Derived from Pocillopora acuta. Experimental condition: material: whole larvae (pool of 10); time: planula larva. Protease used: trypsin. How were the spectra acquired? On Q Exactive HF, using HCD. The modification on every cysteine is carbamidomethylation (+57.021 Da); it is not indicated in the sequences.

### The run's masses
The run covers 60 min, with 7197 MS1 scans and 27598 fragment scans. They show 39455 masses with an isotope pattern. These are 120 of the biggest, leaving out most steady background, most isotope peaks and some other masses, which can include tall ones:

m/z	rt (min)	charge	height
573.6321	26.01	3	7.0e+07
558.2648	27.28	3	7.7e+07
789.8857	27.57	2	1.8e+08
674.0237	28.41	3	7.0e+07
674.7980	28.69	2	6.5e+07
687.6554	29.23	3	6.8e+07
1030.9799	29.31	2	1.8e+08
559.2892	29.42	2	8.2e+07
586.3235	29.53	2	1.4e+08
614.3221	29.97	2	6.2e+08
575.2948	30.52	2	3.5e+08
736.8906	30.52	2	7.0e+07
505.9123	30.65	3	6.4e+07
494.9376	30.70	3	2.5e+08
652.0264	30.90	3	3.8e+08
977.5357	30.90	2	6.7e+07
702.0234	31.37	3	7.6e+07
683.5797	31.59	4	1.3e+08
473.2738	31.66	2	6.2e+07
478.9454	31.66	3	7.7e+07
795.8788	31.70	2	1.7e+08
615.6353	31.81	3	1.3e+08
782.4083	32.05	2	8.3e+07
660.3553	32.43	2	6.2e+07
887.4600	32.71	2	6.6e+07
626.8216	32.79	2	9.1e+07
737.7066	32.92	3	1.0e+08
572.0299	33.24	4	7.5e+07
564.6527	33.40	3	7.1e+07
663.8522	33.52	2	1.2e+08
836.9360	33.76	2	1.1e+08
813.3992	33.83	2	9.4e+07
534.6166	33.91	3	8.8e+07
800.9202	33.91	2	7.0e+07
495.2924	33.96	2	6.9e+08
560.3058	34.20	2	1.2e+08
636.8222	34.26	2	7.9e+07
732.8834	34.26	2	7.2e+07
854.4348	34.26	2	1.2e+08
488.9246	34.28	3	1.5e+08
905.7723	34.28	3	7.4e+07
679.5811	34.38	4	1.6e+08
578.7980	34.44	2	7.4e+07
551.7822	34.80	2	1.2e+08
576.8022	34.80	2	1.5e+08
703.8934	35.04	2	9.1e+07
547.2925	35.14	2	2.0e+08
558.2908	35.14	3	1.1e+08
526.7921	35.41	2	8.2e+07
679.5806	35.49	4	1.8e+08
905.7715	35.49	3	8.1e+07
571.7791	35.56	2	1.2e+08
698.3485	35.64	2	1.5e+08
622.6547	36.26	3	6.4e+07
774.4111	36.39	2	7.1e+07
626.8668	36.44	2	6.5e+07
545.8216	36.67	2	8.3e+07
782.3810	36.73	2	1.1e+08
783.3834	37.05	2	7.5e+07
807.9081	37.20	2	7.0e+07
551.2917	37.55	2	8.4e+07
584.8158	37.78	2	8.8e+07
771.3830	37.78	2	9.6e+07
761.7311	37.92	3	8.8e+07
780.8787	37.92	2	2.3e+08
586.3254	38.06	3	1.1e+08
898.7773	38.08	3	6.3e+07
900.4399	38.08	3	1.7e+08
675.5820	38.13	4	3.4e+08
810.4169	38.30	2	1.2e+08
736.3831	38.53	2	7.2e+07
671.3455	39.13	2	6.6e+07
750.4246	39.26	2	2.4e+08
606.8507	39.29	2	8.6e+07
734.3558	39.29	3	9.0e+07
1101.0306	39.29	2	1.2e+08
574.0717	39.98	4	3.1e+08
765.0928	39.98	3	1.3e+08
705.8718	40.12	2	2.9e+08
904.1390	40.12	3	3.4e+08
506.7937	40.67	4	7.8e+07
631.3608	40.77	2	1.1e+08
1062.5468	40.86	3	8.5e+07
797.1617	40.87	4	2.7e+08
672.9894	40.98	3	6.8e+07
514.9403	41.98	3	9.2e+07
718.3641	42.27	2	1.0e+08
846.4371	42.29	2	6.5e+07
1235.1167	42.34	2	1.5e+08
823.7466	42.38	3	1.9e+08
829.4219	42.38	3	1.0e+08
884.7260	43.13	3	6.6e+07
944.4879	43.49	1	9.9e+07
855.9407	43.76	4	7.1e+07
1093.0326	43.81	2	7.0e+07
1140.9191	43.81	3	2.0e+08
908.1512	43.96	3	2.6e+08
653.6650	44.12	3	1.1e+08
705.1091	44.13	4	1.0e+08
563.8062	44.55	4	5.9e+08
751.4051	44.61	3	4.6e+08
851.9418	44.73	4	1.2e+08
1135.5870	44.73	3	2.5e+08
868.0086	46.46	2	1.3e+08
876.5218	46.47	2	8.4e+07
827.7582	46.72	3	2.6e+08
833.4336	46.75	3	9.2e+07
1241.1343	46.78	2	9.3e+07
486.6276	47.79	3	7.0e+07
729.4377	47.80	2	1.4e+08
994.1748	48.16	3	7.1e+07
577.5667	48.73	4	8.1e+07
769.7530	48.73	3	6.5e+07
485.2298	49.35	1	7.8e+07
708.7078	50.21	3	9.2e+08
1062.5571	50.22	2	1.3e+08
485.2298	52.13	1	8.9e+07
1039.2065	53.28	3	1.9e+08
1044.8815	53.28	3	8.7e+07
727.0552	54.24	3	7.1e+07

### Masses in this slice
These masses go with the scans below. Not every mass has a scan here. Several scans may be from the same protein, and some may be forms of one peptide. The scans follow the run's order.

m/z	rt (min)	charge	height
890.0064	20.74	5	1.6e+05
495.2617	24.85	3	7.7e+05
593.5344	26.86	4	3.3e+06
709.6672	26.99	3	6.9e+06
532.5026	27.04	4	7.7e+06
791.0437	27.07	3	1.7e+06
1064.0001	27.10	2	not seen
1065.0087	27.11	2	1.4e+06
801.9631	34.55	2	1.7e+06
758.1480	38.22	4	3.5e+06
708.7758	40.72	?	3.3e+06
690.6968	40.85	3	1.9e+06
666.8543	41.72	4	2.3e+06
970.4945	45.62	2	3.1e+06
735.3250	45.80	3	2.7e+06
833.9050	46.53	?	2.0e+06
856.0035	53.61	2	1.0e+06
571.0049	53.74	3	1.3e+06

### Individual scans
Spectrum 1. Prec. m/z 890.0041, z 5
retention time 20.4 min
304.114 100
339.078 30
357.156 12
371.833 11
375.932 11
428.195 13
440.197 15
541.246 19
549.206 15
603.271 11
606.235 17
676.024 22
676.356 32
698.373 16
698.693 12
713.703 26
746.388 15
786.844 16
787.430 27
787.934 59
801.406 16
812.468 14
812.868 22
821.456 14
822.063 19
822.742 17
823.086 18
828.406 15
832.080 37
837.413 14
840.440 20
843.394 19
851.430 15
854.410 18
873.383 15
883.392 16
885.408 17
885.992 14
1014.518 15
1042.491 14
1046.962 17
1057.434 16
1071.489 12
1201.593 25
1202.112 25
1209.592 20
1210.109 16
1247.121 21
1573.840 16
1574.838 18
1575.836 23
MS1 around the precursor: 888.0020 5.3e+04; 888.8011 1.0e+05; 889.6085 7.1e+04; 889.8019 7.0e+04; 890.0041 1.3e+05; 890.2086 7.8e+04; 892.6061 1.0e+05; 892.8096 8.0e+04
Annotated peaks: none
Best candidate: none found

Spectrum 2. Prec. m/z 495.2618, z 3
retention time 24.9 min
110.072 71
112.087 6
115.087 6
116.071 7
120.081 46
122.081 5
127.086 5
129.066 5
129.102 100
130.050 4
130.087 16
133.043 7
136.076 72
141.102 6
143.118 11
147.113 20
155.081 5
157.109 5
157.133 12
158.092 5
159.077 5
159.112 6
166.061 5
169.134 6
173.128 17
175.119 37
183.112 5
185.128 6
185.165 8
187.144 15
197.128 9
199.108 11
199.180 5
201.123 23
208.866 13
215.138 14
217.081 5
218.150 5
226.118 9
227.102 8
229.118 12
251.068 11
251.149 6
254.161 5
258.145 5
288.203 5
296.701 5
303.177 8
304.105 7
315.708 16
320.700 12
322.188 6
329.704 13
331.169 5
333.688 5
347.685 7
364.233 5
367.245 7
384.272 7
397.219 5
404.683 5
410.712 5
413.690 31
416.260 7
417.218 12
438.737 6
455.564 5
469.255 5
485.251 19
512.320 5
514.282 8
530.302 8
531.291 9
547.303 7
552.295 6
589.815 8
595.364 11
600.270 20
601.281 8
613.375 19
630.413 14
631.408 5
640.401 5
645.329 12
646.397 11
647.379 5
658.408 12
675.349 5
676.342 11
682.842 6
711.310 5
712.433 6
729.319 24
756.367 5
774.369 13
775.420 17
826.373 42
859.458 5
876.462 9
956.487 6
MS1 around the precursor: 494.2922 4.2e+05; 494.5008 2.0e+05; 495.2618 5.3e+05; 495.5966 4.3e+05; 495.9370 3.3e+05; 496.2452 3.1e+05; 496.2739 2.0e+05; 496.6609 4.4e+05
Annotated peaks: y1 +R at 175.119; y2 +F at 322.188; y3 +Y at 485.251; y5 +ED at 729.319; y6 +P at 826.373; y6^2 at 413.690; b2 +RP at 254.161; b3 +L at 367.245; b5 +KY at 658.408; b5^2 at 329.704; y1-H2O at 157.109; y1-NH3 at 158.092; y5-H2O at 711.310; y6-H2O^2 at 404.683; b5-H2O^2 at 320.700; a5 at 630.413; immonium R-NH3 at 112.087; immonium F at 120.081; immonium Y at 136.076
Best candidate: RPLKYPEDYFR
Confidence in the match: 0.99

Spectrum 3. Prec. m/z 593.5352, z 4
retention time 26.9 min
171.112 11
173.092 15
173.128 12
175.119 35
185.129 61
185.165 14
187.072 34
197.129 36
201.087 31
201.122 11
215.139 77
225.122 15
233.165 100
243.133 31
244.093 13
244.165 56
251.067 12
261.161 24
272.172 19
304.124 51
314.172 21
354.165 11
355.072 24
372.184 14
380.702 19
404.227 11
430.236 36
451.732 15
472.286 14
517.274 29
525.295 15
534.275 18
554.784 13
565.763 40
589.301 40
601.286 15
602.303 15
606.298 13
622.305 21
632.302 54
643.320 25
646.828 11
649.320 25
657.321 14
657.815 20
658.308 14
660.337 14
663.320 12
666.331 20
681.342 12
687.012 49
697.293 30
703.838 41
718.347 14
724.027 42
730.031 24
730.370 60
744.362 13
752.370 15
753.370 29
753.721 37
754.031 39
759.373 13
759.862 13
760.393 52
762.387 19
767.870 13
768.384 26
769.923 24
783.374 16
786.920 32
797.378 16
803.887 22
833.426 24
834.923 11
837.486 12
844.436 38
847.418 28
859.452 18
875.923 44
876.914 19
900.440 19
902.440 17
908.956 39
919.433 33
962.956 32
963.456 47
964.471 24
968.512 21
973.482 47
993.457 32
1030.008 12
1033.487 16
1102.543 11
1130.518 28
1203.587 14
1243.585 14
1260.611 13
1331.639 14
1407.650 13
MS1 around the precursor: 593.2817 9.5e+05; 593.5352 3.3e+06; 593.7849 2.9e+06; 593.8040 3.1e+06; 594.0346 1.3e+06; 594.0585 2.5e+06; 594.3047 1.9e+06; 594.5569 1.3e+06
Annotated peaks: y4 at 534.275; y5 +E at 663.320; y6 +V at 762.387; y7 +A at 833.426; y8 +C at 993.457; y9 +H at 1130.518; y9^2 at 565.763; y10 +L at 1243.585; y10^2 at 622.305; y11^2 +Y at 703.838; y12^2 +V at 753.370; y13^2 +T at 803.887; y14^2 +S at 847.418; y15^2 +G at 875.923; y17^2 +SS at 962.956; b2 +FL at 261.161; b17^2 at 919.433; y12-H2O^2 at 744.362; a2 at 233.165; y17^2 iso1 at 963.456
Best candidate: FLGESSGSTVYLHCAVEACRK
Confidence in the match: 0.99
Another precursor seems to contribute: LAELEEDLKQTQDVKDNVER [z=4] - y1 at 175.119; b2 at 185.129; b3 at 314.172; y4 at 517.274; y5 at 632.302; y6 at 760.393; y9 at 1102.543

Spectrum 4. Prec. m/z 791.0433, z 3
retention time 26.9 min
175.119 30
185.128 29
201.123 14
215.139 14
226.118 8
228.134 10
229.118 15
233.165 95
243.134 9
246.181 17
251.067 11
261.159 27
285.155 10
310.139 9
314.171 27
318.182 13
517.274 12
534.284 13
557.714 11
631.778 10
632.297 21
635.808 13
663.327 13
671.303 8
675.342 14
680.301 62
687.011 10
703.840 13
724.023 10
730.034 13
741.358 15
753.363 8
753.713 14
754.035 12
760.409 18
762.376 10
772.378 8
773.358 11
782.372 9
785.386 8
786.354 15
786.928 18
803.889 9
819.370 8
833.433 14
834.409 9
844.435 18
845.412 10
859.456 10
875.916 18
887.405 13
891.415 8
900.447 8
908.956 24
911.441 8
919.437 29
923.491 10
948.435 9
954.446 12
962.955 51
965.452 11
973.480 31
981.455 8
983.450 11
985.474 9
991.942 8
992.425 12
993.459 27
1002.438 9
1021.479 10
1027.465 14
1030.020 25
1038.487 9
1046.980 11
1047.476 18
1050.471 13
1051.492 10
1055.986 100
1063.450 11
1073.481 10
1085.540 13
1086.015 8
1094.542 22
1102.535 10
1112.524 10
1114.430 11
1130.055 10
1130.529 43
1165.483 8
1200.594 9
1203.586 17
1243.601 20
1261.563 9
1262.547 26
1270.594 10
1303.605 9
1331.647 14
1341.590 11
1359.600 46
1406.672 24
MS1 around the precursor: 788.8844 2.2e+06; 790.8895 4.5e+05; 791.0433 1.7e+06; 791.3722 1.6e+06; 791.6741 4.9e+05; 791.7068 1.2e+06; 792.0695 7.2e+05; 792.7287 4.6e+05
Same neutral mass as scan 3, at another charge and at about the same time. Recurring here: that scan's y8, y9, y10, y11^2, y12^2, y13^2, y15^2 and y17^2.
Annotated peaks: y4 at 534.284; y5 +E at 663.327; y7 +AV at 833.433; y8 +C at 993.459; y9 +H at 1130.529; y10 +L at 1243.601; y11 +Y at 1406.672; y11^2 at 703.840; y12^2 +V at 753.363; y13^2 +T at 803.889; y15^2 +GS at 875.916; y17^2 +SS at 962.955; y18^2 +E at 1027.465; y19^2 +G at 1055.986; y20^2 +L at 1112.524; b2 +FL at 261.159; b3 +G at 318.182; b10 at 965.452; b17^2 at 919.437; y17-NH3^2 at 954.446; y19-H2O^2 at 1046.980; y19-NH3^2 at 1047.476; a2 at 233.165
Best candidate: FLGESSGSTVYLHCAVEACRK
Confidence in the match: 0.99

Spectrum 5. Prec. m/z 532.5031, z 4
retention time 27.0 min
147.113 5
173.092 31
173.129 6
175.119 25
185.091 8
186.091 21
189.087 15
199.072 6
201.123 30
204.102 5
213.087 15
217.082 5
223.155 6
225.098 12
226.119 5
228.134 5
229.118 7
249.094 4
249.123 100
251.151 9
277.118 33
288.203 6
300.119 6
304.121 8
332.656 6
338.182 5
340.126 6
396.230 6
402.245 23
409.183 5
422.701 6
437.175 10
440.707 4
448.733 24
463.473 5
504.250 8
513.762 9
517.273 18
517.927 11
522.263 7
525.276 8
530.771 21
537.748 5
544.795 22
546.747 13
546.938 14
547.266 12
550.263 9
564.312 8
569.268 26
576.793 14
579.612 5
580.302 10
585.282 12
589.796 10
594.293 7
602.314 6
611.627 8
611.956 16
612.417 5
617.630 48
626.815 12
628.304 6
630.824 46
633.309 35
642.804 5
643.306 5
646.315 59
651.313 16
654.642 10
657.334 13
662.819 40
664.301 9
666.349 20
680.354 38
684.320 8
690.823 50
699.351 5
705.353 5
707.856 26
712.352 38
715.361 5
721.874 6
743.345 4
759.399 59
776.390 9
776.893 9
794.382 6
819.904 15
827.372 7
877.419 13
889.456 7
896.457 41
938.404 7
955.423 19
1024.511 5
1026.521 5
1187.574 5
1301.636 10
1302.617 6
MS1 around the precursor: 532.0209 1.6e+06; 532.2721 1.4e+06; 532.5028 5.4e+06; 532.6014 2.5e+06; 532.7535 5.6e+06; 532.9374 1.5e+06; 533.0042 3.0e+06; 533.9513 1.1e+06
Annotated peaks: y1 +R at 175.119; y2 +I at 288.203; y3 +N at 402.245; y4 +D at 517.273; y5 +E at 646.315; y6 +L at 759.399; y7 +H at 896.457; y7^2 at 448.733; y8 +Q at 1024.511; y9 +Y at 1187.574; y9^2 at 594.293; y10^2 +N at 651.313; y11^2 +L at 707.856; y12^2 +H at 776.390; y12^3 at 517.927; y13^2 +S at 819.904; y13^3 at 546.938; y14^2 +D at 877.419; y14^3 at 585.282; y15^3 +P at 617.630; y15^4 at 463.473; b2 +FE at 277.118; y5-H2O at 628.304; y8-NH3^2 at 504.250; y10-NH3^2 at 642.804; a2 at 249.123; int PD-CO at 185.091; int PD at 213.087; int HL-CO at 223.155; int SH at 225.098; int LN at 228.134; int HL at 251.151; int PDS at 300.119; int SHL at 338.182; int DSH at 340.126; int PDSH at 437.175; int PDSHL at 550.263; int PDSHLN at 664.301; y10-NH3^2 iso1 at 643.306; y12^2 iso1 at 776.893
Best candidate: FEPDSHLNYQHLEDNIR
Confidence in the match: 0.99

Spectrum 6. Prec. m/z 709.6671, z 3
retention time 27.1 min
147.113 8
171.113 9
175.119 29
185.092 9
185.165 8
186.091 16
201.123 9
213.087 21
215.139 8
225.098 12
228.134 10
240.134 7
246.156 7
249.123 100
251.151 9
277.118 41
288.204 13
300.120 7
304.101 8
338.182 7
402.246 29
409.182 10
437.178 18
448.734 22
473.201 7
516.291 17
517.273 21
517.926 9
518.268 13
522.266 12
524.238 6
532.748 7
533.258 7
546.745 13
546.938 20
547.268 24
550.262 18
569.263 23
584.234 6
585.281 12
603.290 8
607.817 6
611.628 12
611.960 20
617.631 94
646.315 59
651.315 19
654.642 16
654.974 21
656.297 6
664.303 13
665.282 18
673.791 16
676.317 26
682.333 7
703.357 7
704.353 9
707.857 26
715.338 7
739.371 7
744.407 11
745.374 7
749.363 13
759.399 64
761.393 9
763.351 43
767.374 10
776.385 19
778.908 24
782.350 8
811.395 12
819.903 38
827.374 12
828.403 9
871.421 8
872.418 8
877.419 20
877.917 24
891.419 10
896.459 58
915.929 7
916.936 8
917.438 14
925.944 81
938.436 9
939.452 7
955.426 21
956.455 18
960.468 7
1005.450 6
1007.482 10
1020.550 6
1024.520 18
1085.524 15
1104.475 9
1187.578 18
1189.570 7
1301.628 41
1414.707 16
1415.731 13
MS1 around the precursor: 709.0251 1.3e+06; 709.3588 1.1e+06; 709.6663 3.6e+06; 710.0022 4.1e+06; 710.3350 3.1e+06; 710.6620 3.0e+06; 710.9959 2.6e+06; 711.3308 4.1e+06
The same neutral mass as scan 5, at another charge and at about the same time. Shared peaks include that scan's y9, y10^2, y11^2, y12^2, y13^2, y14^2, y14^3 and y15^3.
Annotated peaks: y1 +R at 175.119; y2 +I at 288.204; y3 +N at 402.246; y4 +D at 517.273; y5 +E at 646.315; y6 +L at 759.399; y7 +H at 896.459; y7^2 at 448.734; y8 +Q at 1024.520; y9 +Y at 1187.578; y10 +N at 1301.628; y10^2 at 651.315; y11 +L at 1414.707; y11^2 at 707.857; y12^2 +H at 776.385; y13^2 +S at 819.903; y14^2 +D at 877.419; y14^3 at 585.281; y15^2 +P at 925.944; y15^3 at 617.631; b2 +FE at 277.118; y8-NH3 at 1007.482; y13-NH3^2 at 811.395; y15-H2O^2 at 916.936; y15-NH3^2 at 917.438; a2 at 249.123; int PD-CO at 185.092; int PD at 213.087; int SH at 225.098; int LN at 228.134; int HL at 251.151; int PDS at 300.120; int SHL at 338.182; int PDSH at 437.178; int PDSHL at 550.262; int PDSHLN at 664.303; y14^2 iso1 at 877.917
Best candidate: FEPDSHLNYQHLEDNIR
Confidence in the match: 0.99

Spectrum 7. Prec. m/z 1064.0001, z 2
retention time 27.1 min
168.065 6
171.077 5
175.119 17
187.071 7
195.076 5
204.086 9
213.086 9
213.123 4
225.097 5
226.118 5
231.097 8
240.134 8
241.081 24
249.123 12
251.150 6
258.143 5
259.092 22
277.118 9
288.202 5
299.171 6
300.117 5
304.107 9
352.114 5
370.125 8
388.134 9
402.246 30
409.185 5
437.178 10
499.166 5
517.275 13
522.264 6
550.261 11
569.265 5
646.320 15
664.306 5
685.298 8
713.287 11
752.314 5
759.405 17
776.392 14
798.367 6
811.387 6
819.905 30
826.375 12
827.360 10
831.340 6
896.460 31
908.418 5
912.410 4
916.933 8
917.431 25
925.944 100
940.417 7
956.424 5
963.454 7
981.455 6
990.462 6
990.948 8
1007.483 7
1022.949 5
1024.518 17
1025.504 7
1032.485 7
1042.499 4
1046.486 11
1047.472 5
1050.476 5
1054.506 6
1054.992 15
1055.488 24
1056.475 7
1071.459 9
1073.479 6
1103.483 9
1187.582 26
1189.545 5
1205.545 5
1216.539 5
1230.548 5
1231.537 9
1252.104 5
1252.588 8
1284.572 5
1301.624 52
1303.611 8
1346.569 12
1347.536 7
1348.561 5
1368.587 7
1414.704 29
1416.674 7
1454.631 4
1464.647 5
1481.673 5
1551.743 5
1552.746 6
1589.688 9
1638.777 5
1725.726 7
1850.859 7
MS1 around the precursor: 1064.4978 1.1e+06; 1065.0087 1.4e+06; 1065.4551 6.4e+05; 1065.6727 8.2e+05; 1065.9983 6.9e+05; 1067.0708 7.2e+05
The same neutral mass as scan 5, at another charge and at about the same time. The peaks in common include that scan's y4, y5, y6, y7, y8, y9, y12^2 and y13^2.
Annotated peaks: y1 +R at 175.119; y2 +I at 288.202; y3 +N at 402.246; y4 +D at 517.275; y5 +E at 646.320; y6 +L at 759.405; y7 +H at 896.460; y8 +Q at 1024.518; y9 +Y at 1187.582; y10 +N at 1301.624; y11 +L at 1414.704; y12 +H at 1551.743; y12^2 at 776.392; y13 +S at 1638.777; y13^2 at 819.905; y15 +PD at 1850.859; y15^2 at 925.944; y16^2 +E at 990.462; b2 +FE at 277.118; b6 at 713.287; b7 +L at 826.375; b8 +N at 940.417; b9 +Y at 1103.483; b10 +Q at 1231.537; b11 +H at 1368.587; b12 +L at 1481.673; b14 +ED at 1725.726; y8-NH3 at 1007.483; y13-NH3^2 at 811.387; y15-H2O^2 at 916.933; y15-NH3^2 at 917.431; y16-H2O^2 at 981.455; b12-NH3 at 1464.647; a2 at 249.123; a6 at 685.298; parent-H2O^2 at 1054.992; parent-NH3^2 at 1055.488; int PD at 213.086; int SH at 225.097; int HL at 251.150; int PDS at 300.117; int PDSH at 437.178; int PDSHL at 550.261; int PDSHLN at 664.306; y12 iso1 at 1552.746
Best candidate: FEPDSHLNYQHLEDNIR
Confidence in the match: 0.99

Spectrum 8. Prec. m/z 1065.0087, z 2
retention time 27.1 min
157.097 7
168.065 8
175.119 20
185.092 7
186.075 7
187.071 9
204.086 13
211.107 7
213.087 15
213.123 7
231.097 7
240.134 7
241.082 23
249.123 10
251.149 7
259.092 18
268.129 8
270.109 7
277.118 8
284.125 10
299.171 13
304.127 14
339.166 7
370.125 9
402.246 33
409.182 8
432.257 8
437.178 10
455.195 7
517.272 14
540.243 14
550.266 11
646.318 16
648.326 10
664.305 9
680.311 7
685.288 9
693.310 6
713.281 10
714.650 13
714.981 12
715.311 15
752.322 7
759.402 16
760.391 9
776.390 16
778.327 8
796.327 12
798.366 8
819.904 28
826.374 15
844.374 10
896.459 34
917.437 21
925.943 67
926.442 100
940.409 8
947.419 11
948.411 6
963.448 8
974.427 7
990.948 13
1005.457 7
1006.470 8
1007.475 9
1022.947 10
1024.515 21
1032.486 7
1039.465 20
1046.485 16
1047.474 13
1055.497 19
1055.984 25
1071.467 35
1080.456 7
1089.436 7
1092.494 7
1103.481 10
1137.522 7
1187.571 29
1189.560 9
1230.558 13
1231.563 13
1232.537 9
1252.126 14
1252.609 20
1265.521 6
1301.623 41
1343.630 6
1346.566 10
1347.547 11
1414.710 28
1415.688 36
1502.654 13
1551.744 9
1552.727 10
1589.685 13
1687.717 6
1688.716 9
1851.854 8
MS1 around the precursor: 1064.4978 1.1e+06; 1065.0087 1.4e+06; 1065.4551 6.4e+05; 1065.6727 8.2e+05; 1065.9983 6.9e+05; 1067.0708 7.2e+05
Annotated peaks: y1 +R at 175.119; y3 +NI at 402.246; y4 +D at 517.272; y5 +E at 646.318; y6 +L at 759.402; y7 +H at 896.459; y8 +Q at 1024.515; y9 +Y at 1187.571; y10 +N at 1301.623; y11 +L at 1414.710; y12^2 +H at 776.390; y13^2 +S at 819.904; y15^2 +PD at 925.943; b2 +FE at 277.118; b6 at 713.281; b7 +L at 826.374; b8 +N at 940.409; b9 +Y at 1103.481; y15-NH3^2 at 917.437; a2 at 249.123; parent-NH3^2 at 1055.497; int PDSH at 437.178; int PDSHL at 550.266; int PDSHLN at 664.305; y15^2 iso1 at 926.442
Best candidate: FEPDSHLNYQHLEDNIR at M+2
Confidence in the match: 0.99

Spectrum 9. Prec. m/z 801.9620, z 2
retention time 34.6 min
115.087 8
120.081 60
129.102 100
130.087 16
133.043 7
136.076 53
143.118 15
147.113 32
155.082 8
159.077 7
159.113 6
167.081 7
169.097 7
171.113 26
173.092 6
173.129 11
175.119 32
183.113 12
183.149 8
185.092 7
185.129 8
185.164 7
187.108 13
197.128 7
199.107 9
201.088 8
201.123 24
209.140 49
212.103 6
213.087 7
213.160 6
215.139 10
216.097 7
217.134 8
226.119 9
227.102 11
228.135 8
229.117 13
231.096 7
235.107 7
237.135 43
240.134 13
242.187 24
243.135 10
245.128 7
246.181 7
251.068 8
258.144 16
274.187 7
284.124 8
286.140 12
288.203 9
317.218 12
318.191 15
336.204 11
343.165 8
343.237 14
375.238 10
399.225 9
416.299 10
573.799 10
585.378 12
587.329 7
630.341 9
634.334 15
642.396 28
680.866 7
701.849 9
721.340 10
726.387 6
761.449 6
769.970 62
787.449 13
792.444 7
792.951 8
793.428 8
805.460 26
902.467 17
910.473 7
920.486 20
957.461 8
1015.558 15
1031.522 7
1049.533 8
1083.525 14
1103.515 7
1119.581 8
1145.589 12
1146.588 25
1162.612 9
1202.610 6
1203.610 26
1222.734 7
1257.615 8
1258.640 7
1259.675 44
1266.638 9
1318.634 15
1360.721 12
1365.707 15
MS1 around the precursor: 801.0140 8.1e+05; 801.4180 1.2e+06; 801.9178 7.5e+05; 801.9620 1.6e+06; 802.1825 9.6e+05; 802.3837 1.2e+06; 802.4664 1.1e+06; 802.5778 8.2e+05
Annotated peaks: y1 +R at 175.119; y2 +V at 274.187; y6 at 587.329; y8 +SL at 787.449; y9 +D at 902.467; y10 +L at 1015.558; y11 +F at 1162.612; y12 +P at 1259.675; y12^2 at 630.341; y13 +T at 1360.721; y13^2 at 680.866; b2 +IK at 242.187; b3 +T at 343.237; y11-NH3 at 1145.589; parent-H2O^2 at 792.444; parent-NH3^2 at 792.951; immonium F at 120.081; y11-NH3 iso1 at 1146.588
Best candidate: IKTPFLDSLAANGVR at M+1
Confidence in the match: 0.90

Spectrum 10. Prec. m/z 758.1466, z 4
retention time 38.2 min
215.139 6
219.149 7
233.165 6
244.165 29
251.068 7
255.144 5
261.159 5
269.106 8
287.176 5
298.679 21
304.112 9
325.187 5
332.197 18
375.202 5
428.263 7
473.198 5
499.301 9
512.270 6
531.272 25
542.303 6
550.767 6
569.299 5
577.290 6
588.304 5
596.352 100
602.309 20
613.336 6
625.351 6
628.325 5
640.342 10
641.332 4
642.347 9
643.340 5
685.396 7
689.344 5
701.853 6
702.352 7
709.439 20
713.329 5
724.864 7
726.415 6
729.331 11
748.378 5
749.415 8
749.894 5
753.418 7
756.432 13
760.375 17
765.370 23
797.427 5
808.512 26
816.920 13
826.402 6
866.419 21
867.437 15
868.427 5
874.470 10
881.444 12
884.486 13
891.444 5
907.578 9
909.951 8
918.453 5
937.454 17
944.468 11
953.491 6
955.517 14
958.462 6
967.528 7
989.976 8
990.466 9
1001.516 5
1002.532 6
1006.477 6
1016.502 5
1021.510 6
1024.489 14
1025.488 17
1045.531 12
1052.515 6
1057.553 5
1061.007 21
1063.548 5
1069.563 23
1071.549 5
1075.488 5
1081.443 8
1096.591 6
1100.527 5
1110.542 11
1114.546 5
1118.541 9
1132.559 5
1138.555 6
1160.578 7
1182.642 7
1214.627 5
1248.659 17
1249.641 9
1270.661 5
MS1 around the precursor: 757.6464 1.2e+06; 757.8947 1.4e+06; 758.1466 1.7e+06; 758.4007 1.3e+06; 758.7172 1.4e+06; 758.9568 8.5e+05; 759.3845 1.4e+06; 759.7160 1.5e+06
Annotated peaks: none
Best candidate: no confident match

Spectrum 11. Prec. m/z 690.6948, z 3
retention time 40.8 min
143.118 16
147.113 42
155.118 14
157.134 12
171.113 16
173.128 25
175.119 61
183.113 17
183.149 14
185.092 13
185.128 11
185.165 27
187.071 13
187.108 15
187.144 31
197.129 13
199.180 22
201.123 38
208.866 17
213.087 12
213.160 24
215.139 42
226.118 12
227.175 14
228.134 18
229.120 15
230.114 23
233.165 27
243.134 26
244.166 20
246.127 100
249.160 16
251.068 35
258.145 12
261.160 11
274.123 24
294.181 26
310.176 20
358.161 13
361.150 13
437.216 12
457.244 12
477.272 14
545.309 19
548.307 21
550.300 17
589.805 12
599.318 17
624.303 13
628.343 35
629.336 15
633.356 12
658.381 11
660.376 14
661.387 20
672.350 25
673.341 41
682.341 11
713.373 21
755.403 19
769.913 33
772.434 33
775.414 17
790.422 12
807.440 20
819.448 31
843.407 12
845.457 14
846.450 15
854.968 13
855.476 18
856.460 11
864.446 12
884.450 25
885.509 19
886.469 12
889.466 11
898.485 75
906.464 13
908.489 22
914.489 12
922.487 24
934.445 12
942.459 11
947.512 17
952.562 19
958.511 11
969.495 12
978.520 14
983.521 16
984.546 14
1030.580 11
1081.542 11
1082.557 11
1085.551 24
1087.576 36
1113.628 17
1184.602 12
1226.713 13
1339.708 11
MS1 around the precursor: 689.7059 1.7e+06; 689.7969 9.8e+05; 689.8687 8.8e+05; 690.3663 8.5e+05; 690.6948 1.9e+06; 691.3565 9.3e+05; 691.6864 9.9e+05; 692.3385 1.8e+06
Annotated peaks: y1 +K at 147.113; y2 +Y at 310.176; y3 +F at 457.244; y12^2 at 713.373; y13^2 +L at 769.913; y14^2 +V at 819.448; y15^2 +A at 854.968; y16^2 +S at 898.485; b2 +CL at 274.123; b3 +S at 361.150; y15-NH3^2 at 846.450; a2 at 246.127; int SAV at 258.145; y15^2 iso1 at 855.476
Best candidate: CLSAVLGSRPELLSEFYK at M+1
Confidence in the match: 0.75

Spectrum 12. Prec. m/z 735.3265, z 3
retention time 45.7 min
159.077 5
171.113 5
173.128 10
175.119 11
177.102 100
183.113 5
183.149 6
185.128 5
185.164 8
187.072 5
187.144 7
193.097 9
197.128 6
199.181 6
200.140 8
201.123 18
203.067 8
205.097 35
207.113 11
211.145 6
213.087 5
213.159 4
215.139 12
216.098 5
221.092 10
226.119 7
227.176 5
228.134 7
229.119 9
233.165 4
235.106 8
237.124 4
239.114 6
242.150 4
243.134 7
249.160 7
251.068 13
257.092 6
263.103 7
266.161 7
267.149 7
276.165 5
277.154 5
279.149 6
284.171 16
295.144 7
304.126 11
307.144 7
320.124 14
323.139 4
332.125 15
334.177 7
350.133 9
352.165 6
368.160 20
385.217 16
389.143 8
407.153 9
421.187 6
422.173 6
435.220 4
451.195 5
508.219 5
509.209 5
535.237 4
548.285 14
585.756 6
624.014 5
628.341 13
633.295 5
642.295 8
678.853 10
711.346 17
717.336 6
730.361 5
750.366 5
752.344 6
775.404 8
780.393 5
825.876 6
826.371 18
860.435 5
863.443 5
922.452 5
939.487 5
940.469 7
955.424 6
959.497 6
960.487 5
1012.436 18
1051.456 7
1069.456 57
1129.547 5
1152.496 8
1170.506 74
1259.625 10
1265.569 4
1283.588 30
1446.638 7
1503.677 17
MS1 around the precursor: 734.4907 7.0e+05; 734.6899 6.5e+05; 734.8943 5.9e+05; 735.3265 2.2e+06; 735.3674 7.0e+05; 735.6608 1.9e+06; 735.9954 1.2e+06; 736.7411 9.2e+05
Annotated peaks: y2 +HK at 284.171; y3 +T at 385.217; y4 +Y at 548.285; y5 +Y at 711.346; y6 +D at 826.371; y7 +E at 955.424; y8 +G at 1012.436; y9 +G at 1069.456; y9^2 at 535.237; y10 +T at 1170.506; y10^2 at 585.756; y11 +L at 1283.588; y11^2 at 642.295; y13 +GY at 1503.677; y13^2 at 752.344; y14^2 +F at 825.876; b2 +GF at 205.097; b3 +D at 320.124; b4 +S at 407.153; y2-H2O at 266.161; y9-H2O at 1051.456; y10-H2O at 1152.496; y11-H2O at 1265.569; y11-H2O^2 at 633.295; b4-H2O at 389.143; a2 at 177.102; int TG at 159.077; int GE at 187.072; int LT-CO at 187.144; int GY-CO at 193.097; int LT-H2O at 197.128; int DS at 203.067; int SF-CO at 207.113; int LT at 215.139; int TGG at 216.098; int GY at 221.092; int SF at 235.106; int TH at 239.114; int YL-CO at 249.160; int FD at 263.103; int FF-CO at 267.149; int YL at 277.154; int FF at 295.144; int FDS-H2O at 332.125; int GYL at 334.177; int FDS at 350.133; int FFG at 352.165; int FGY at 368.160; int GYLT at 435.220
Best candidate: GFDSFFGYLTGGEDYYTHK
Confidence in the match: 0.99

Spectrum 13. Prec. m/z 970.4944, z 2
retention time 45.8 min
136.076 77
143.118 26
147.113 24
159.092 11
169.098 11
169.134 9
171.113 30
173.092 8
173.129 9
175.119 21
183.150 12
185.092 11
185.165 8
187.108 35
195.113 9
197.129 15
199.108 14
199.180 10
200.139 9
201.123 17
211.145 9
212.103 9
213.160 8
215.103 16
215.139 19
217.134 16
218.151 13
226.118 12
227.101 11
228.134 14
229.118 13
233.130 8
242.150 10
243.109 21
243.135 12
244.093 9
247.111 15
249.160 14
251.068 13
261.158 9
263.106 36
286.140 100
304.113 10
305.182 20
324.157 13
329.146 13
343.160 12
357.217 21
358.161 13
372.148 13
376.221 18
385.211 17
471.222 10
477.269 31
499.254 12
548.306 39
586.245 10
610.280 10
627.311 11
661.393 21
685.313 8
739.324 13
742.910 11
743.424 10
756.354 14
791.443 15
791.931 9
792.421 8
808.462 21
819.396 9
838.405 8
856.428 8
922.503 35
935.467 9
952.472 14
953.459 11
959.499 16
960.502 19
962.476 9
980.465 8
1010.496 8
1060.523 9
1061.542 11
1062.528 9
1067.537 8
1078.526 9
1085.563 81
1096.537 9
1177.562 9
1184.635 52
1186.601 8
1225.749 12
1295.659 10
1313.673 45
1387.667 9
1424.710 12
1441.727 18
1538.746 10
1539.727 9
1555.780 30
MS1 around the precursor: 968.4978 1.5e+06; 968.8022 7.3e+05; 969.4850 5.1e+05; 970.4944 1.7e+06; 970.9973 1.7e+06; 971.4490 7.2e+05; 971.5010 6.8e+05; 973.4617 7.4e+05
Annotated peaks: y1 +K at 147.113; y2 +A at 218.151; y3 +S at 305.182; y4 +A at 376.221; y5 +T at 477.269; y6 +A at 548.306; y7 +L at 661.393; y8 +F at 808.462; y9 +N at 922.503; y10 +Y at 1085.563; y11 +V at 1184.635; y12 +E at 1313.673; y13 +Q at 1441.727; y14 +N at 1555.780; b2 +AV at 171.113; b3 +D at 286.140; b4 +V at 385.211; b5 +N at 499.254; b6 +Q at 627.311; b7 +E at 756.354; y2-H2O at 200.139; y2-NH3 at 201.123; y8-NH3 at 791.443; y12-H2O at 1295.659; y13-NH3 at 1424.710; y14-NH3 at 1538.746; b6-NH3 at 610.280; b7-NH3 at 739.324; b8-NH3 at 838.405; a2 at 143.118; a4 at 357.217; int AT at 173.092; int VD-CO at 187.108; int VD at 215.103; int EV at 229.118; int NQ at 243.109; int DVN at 329.146; int VNQE at 471.222; immonium Y at 136.076
Best candidate: AVDVNQEVYNFLATASAK
Confidence in the match: 0.99

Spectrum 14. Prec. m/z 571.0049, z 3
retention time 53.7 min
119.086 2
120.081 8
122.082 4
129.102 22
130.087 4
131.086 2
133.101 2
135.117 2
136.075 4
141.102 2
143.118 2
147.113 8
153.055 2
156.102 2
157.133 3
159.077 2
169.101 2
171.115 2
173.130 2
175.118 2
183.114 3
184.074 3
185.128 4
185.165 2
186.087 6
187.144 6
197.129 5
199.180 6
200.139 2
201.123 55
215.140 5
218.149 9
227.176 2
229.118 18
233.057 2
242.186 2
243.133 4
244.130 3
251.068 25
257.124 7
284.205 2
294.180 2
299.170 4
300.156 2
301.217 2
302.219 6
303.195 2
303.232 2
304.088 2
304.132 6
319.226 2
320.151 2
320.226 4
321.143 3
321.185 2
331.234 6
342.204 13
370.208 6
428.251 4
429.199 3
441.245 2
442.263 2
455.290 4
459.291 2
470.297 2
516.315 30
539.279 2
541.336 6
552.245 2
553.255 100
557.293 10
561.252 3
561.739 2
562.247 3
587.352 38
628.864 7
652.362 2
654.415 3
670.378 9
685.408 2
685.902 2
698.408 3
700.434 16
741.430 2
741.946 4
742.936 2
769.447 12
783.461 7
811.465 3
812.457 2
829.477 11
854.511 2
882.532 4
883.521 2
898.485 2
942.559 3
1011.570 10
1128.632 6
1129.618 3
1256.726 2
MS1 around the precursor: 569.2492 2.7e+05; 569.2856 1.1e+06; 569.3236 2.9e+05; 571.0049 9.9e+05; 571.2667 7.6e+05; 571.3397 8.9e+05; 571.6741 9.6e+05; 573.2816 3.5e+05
Annotated peaks: y1 +K at 147.113; y2 +A at 218.149; y3 +I at 331.234; y4 +Q at 459.291; y5 +G at 516.315; y6 +A at 587.352; y6^2 at 294.180; y7 +L at 700.434; y8 +E at 829.477; y9 +L at 942.559; y11 +DA at 1128.632; y12 +K at 1256.726; y12^2 at 628.864; y13^2 +L at 685.408; y14^2 +L at 741.946; b2 +DI at 229.118; b3 +L at 342.204; b4 +L at 455.290; b6 +KD at 698.408; b7 +A at 769.447; b8 +L at 882.532; b9 +E at 1011.570; y1-H2O at 129.102; y1-NH3 at 130.087; y2-H2O at 200.139; y4-NH3 at 442.263; y8-H2O at 811.465; y8-NH3 at 812.457; a2 at 201.123; int AL-CO at 157.133; int AL at 185.128; int GQ at 186.087; int IL-CO at 199.180; int LE-CO at 215.140; int IL at 227.176; int LK at 242.186; int LE at 243.133; int KD at 244.130; int AGQ at 257.124; int GQI at 299.170; int DAL at 300.156; int LAGQ at 370.208; int LKDA at 428.251; int DALE at 429.199; int LLKD at 470.297
Best candidate: DILLKDALELAGQIAK
Confidence in the match: 0.99

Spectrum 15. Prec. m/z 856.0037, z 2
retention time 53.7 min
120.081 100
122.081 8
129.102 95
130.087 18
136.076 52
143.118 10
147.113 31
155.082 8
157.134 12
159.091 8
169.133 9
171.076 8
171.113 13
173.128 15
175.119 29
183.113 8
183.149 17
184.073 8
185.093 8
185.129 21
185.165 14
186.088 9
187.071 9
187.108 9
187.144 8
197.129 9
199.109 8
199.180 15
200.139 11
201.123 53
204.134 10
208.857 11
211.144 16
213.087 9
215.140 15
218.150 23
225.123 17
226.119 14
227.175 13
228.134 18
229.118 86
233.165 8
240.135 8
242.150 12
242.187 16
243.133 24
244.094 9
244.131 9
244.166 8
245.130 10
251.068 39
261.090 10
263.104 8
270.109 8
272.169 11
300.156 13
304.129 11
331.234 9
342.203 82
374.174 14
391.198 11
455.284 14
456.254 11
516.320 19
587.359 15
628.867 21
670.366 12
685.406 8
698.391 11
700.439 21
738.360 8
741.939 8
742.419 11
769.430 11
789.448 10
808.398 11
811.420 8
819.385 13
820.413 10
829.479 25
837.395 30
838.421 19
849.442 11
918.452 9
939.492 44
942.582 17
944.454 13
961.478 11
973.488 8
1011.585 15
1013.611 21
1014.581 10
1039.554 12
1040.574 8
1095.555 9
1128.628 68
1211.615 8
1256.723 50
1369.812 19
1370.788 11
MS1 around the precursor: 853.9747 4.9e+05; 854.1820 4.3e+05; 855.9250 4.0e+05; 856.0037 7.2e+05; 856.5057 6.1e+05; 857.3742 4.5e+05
Same neutral mass as scan 14, at another charge and at about the same time. Recurring here: that scan's y6, y7, y8, y11, y12, y12^2, y13^2 and y14^2.
Annotated peaks: y1 +K at 147.113; y2 +A at 218.150; y3 +I at 331.234; y5 +GQ at 516.320; y6 +A at 587.359; y7 +L at 700.439; y8 +E at 829.479; y10 +AL at 1013.611; y11 +D at 1128.628; y12 +K at 1256.723; y12^2 at 628.867; y13 +L at 1369.812; y13^2 at 685.406; y14^2 +L at 741.939; b2 +DI at 229.118; b3 +L at 342.203; b4 +L at 455.284; b9 at 1011.585; y1-H2O at 129.102; y1-NH3 at 130.087; y2-H2O at 200.139; a2 at 201.123; int LAG at 242.150; int DAL at 300.156
Best candidate: DILLKDALELAGQIAK
Confidence in the match: 0.99

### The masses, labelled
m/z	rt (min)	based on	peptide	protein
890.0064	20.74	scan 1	unassigned	-
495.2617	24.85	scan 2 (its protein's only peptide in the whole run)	RPLKYPEDYFR	WASH complex subunit strumpellin (A0A3M6UIJ5) (rests on one peptide)
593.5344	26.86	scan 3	FLGESSGSTVYLHCAVEACRK	ZP domain-containing protein (A0AAU9XLA2)
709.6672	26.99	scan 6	FEPDSHLNYQHLEDNIR	Aconitate hydratase, mitochondrial (A0AAU9W8J2)
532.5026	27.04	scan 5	FEPDSHLNYQHLEDNIR	Aconitate hydratase, mitochondrial (A0AAU9W8J2)
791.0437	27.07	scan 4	FLGESSGSTVYLHCAVEACRK	ZP domain-containing protein (A0AAU9XLA2)
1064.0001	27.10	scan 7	FEPDSHLNYQHLEDNIR	Aconitate hydratase, mitochondrial (A0AAU9W8J2)
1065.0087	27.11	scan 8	FEPDSHLNYQHLEDNIR at M+2	Aconitate hydratase, mitochondrial (A0AAU9W8J2)
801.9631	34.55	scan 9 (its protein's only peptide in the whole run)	IKTPFLDSLAANGVR at M+1	Sulfatase N-terminal domain-containing protein (A0AAU9VWK4) (rests on one peptide)
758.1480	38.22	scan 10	unassigned	-
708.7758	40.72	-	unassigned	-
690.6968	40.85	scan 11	CLSAVLGSRPELLSEFYK at M+1 (uncertain)	-
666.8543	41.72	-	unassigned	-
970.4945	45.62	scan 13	AVDVNQEVYNFLATASAK	Aconitate hydratase, mitochondrial (A0AAU9W8J2)
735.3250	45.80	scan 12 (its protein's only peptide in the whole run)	GFDSFFGYLTGGEDYYTHK	Sulfatase N-terminal domain-containing protein (A0AAU9VWK4) (rests on one peptide)
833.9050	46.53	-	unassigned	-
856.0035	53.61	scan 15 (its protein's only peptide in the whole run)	DILLKDALELAGQIAK	Delta(3,5)-Delta(2,4)-dienoyl-CoA isomerase, mitochondrial (A0AAU9X2Q4) (rests on one peptide)
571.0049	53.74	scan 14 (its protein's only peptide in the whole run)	DILLKDALELAGQIAK	Delta(3,5)-Delta(2,4)-dienoyl-CoA isomerase, mitochondrial (A0AAU9X2Q4) (rests on one peptide)

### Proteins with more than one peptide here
- Scans 5, 6, 7, 8 and 13: 2 peptides of Aconitate hydratase, mitochondrial (PMEA_00002041, A0AAU9W8J2, Pocillopora meandrina). These scans cover residues 38-54 and 144-161 of its 781 residues.
- Scans 9 and 12: 2 peptides of Sulfatase N-terminal domain-containing protein (PMEA_00029125, A0AAU9VWK4, Pocillopora meandrina). These scans cover residues 44-58 and 138-156 of its 497 residues.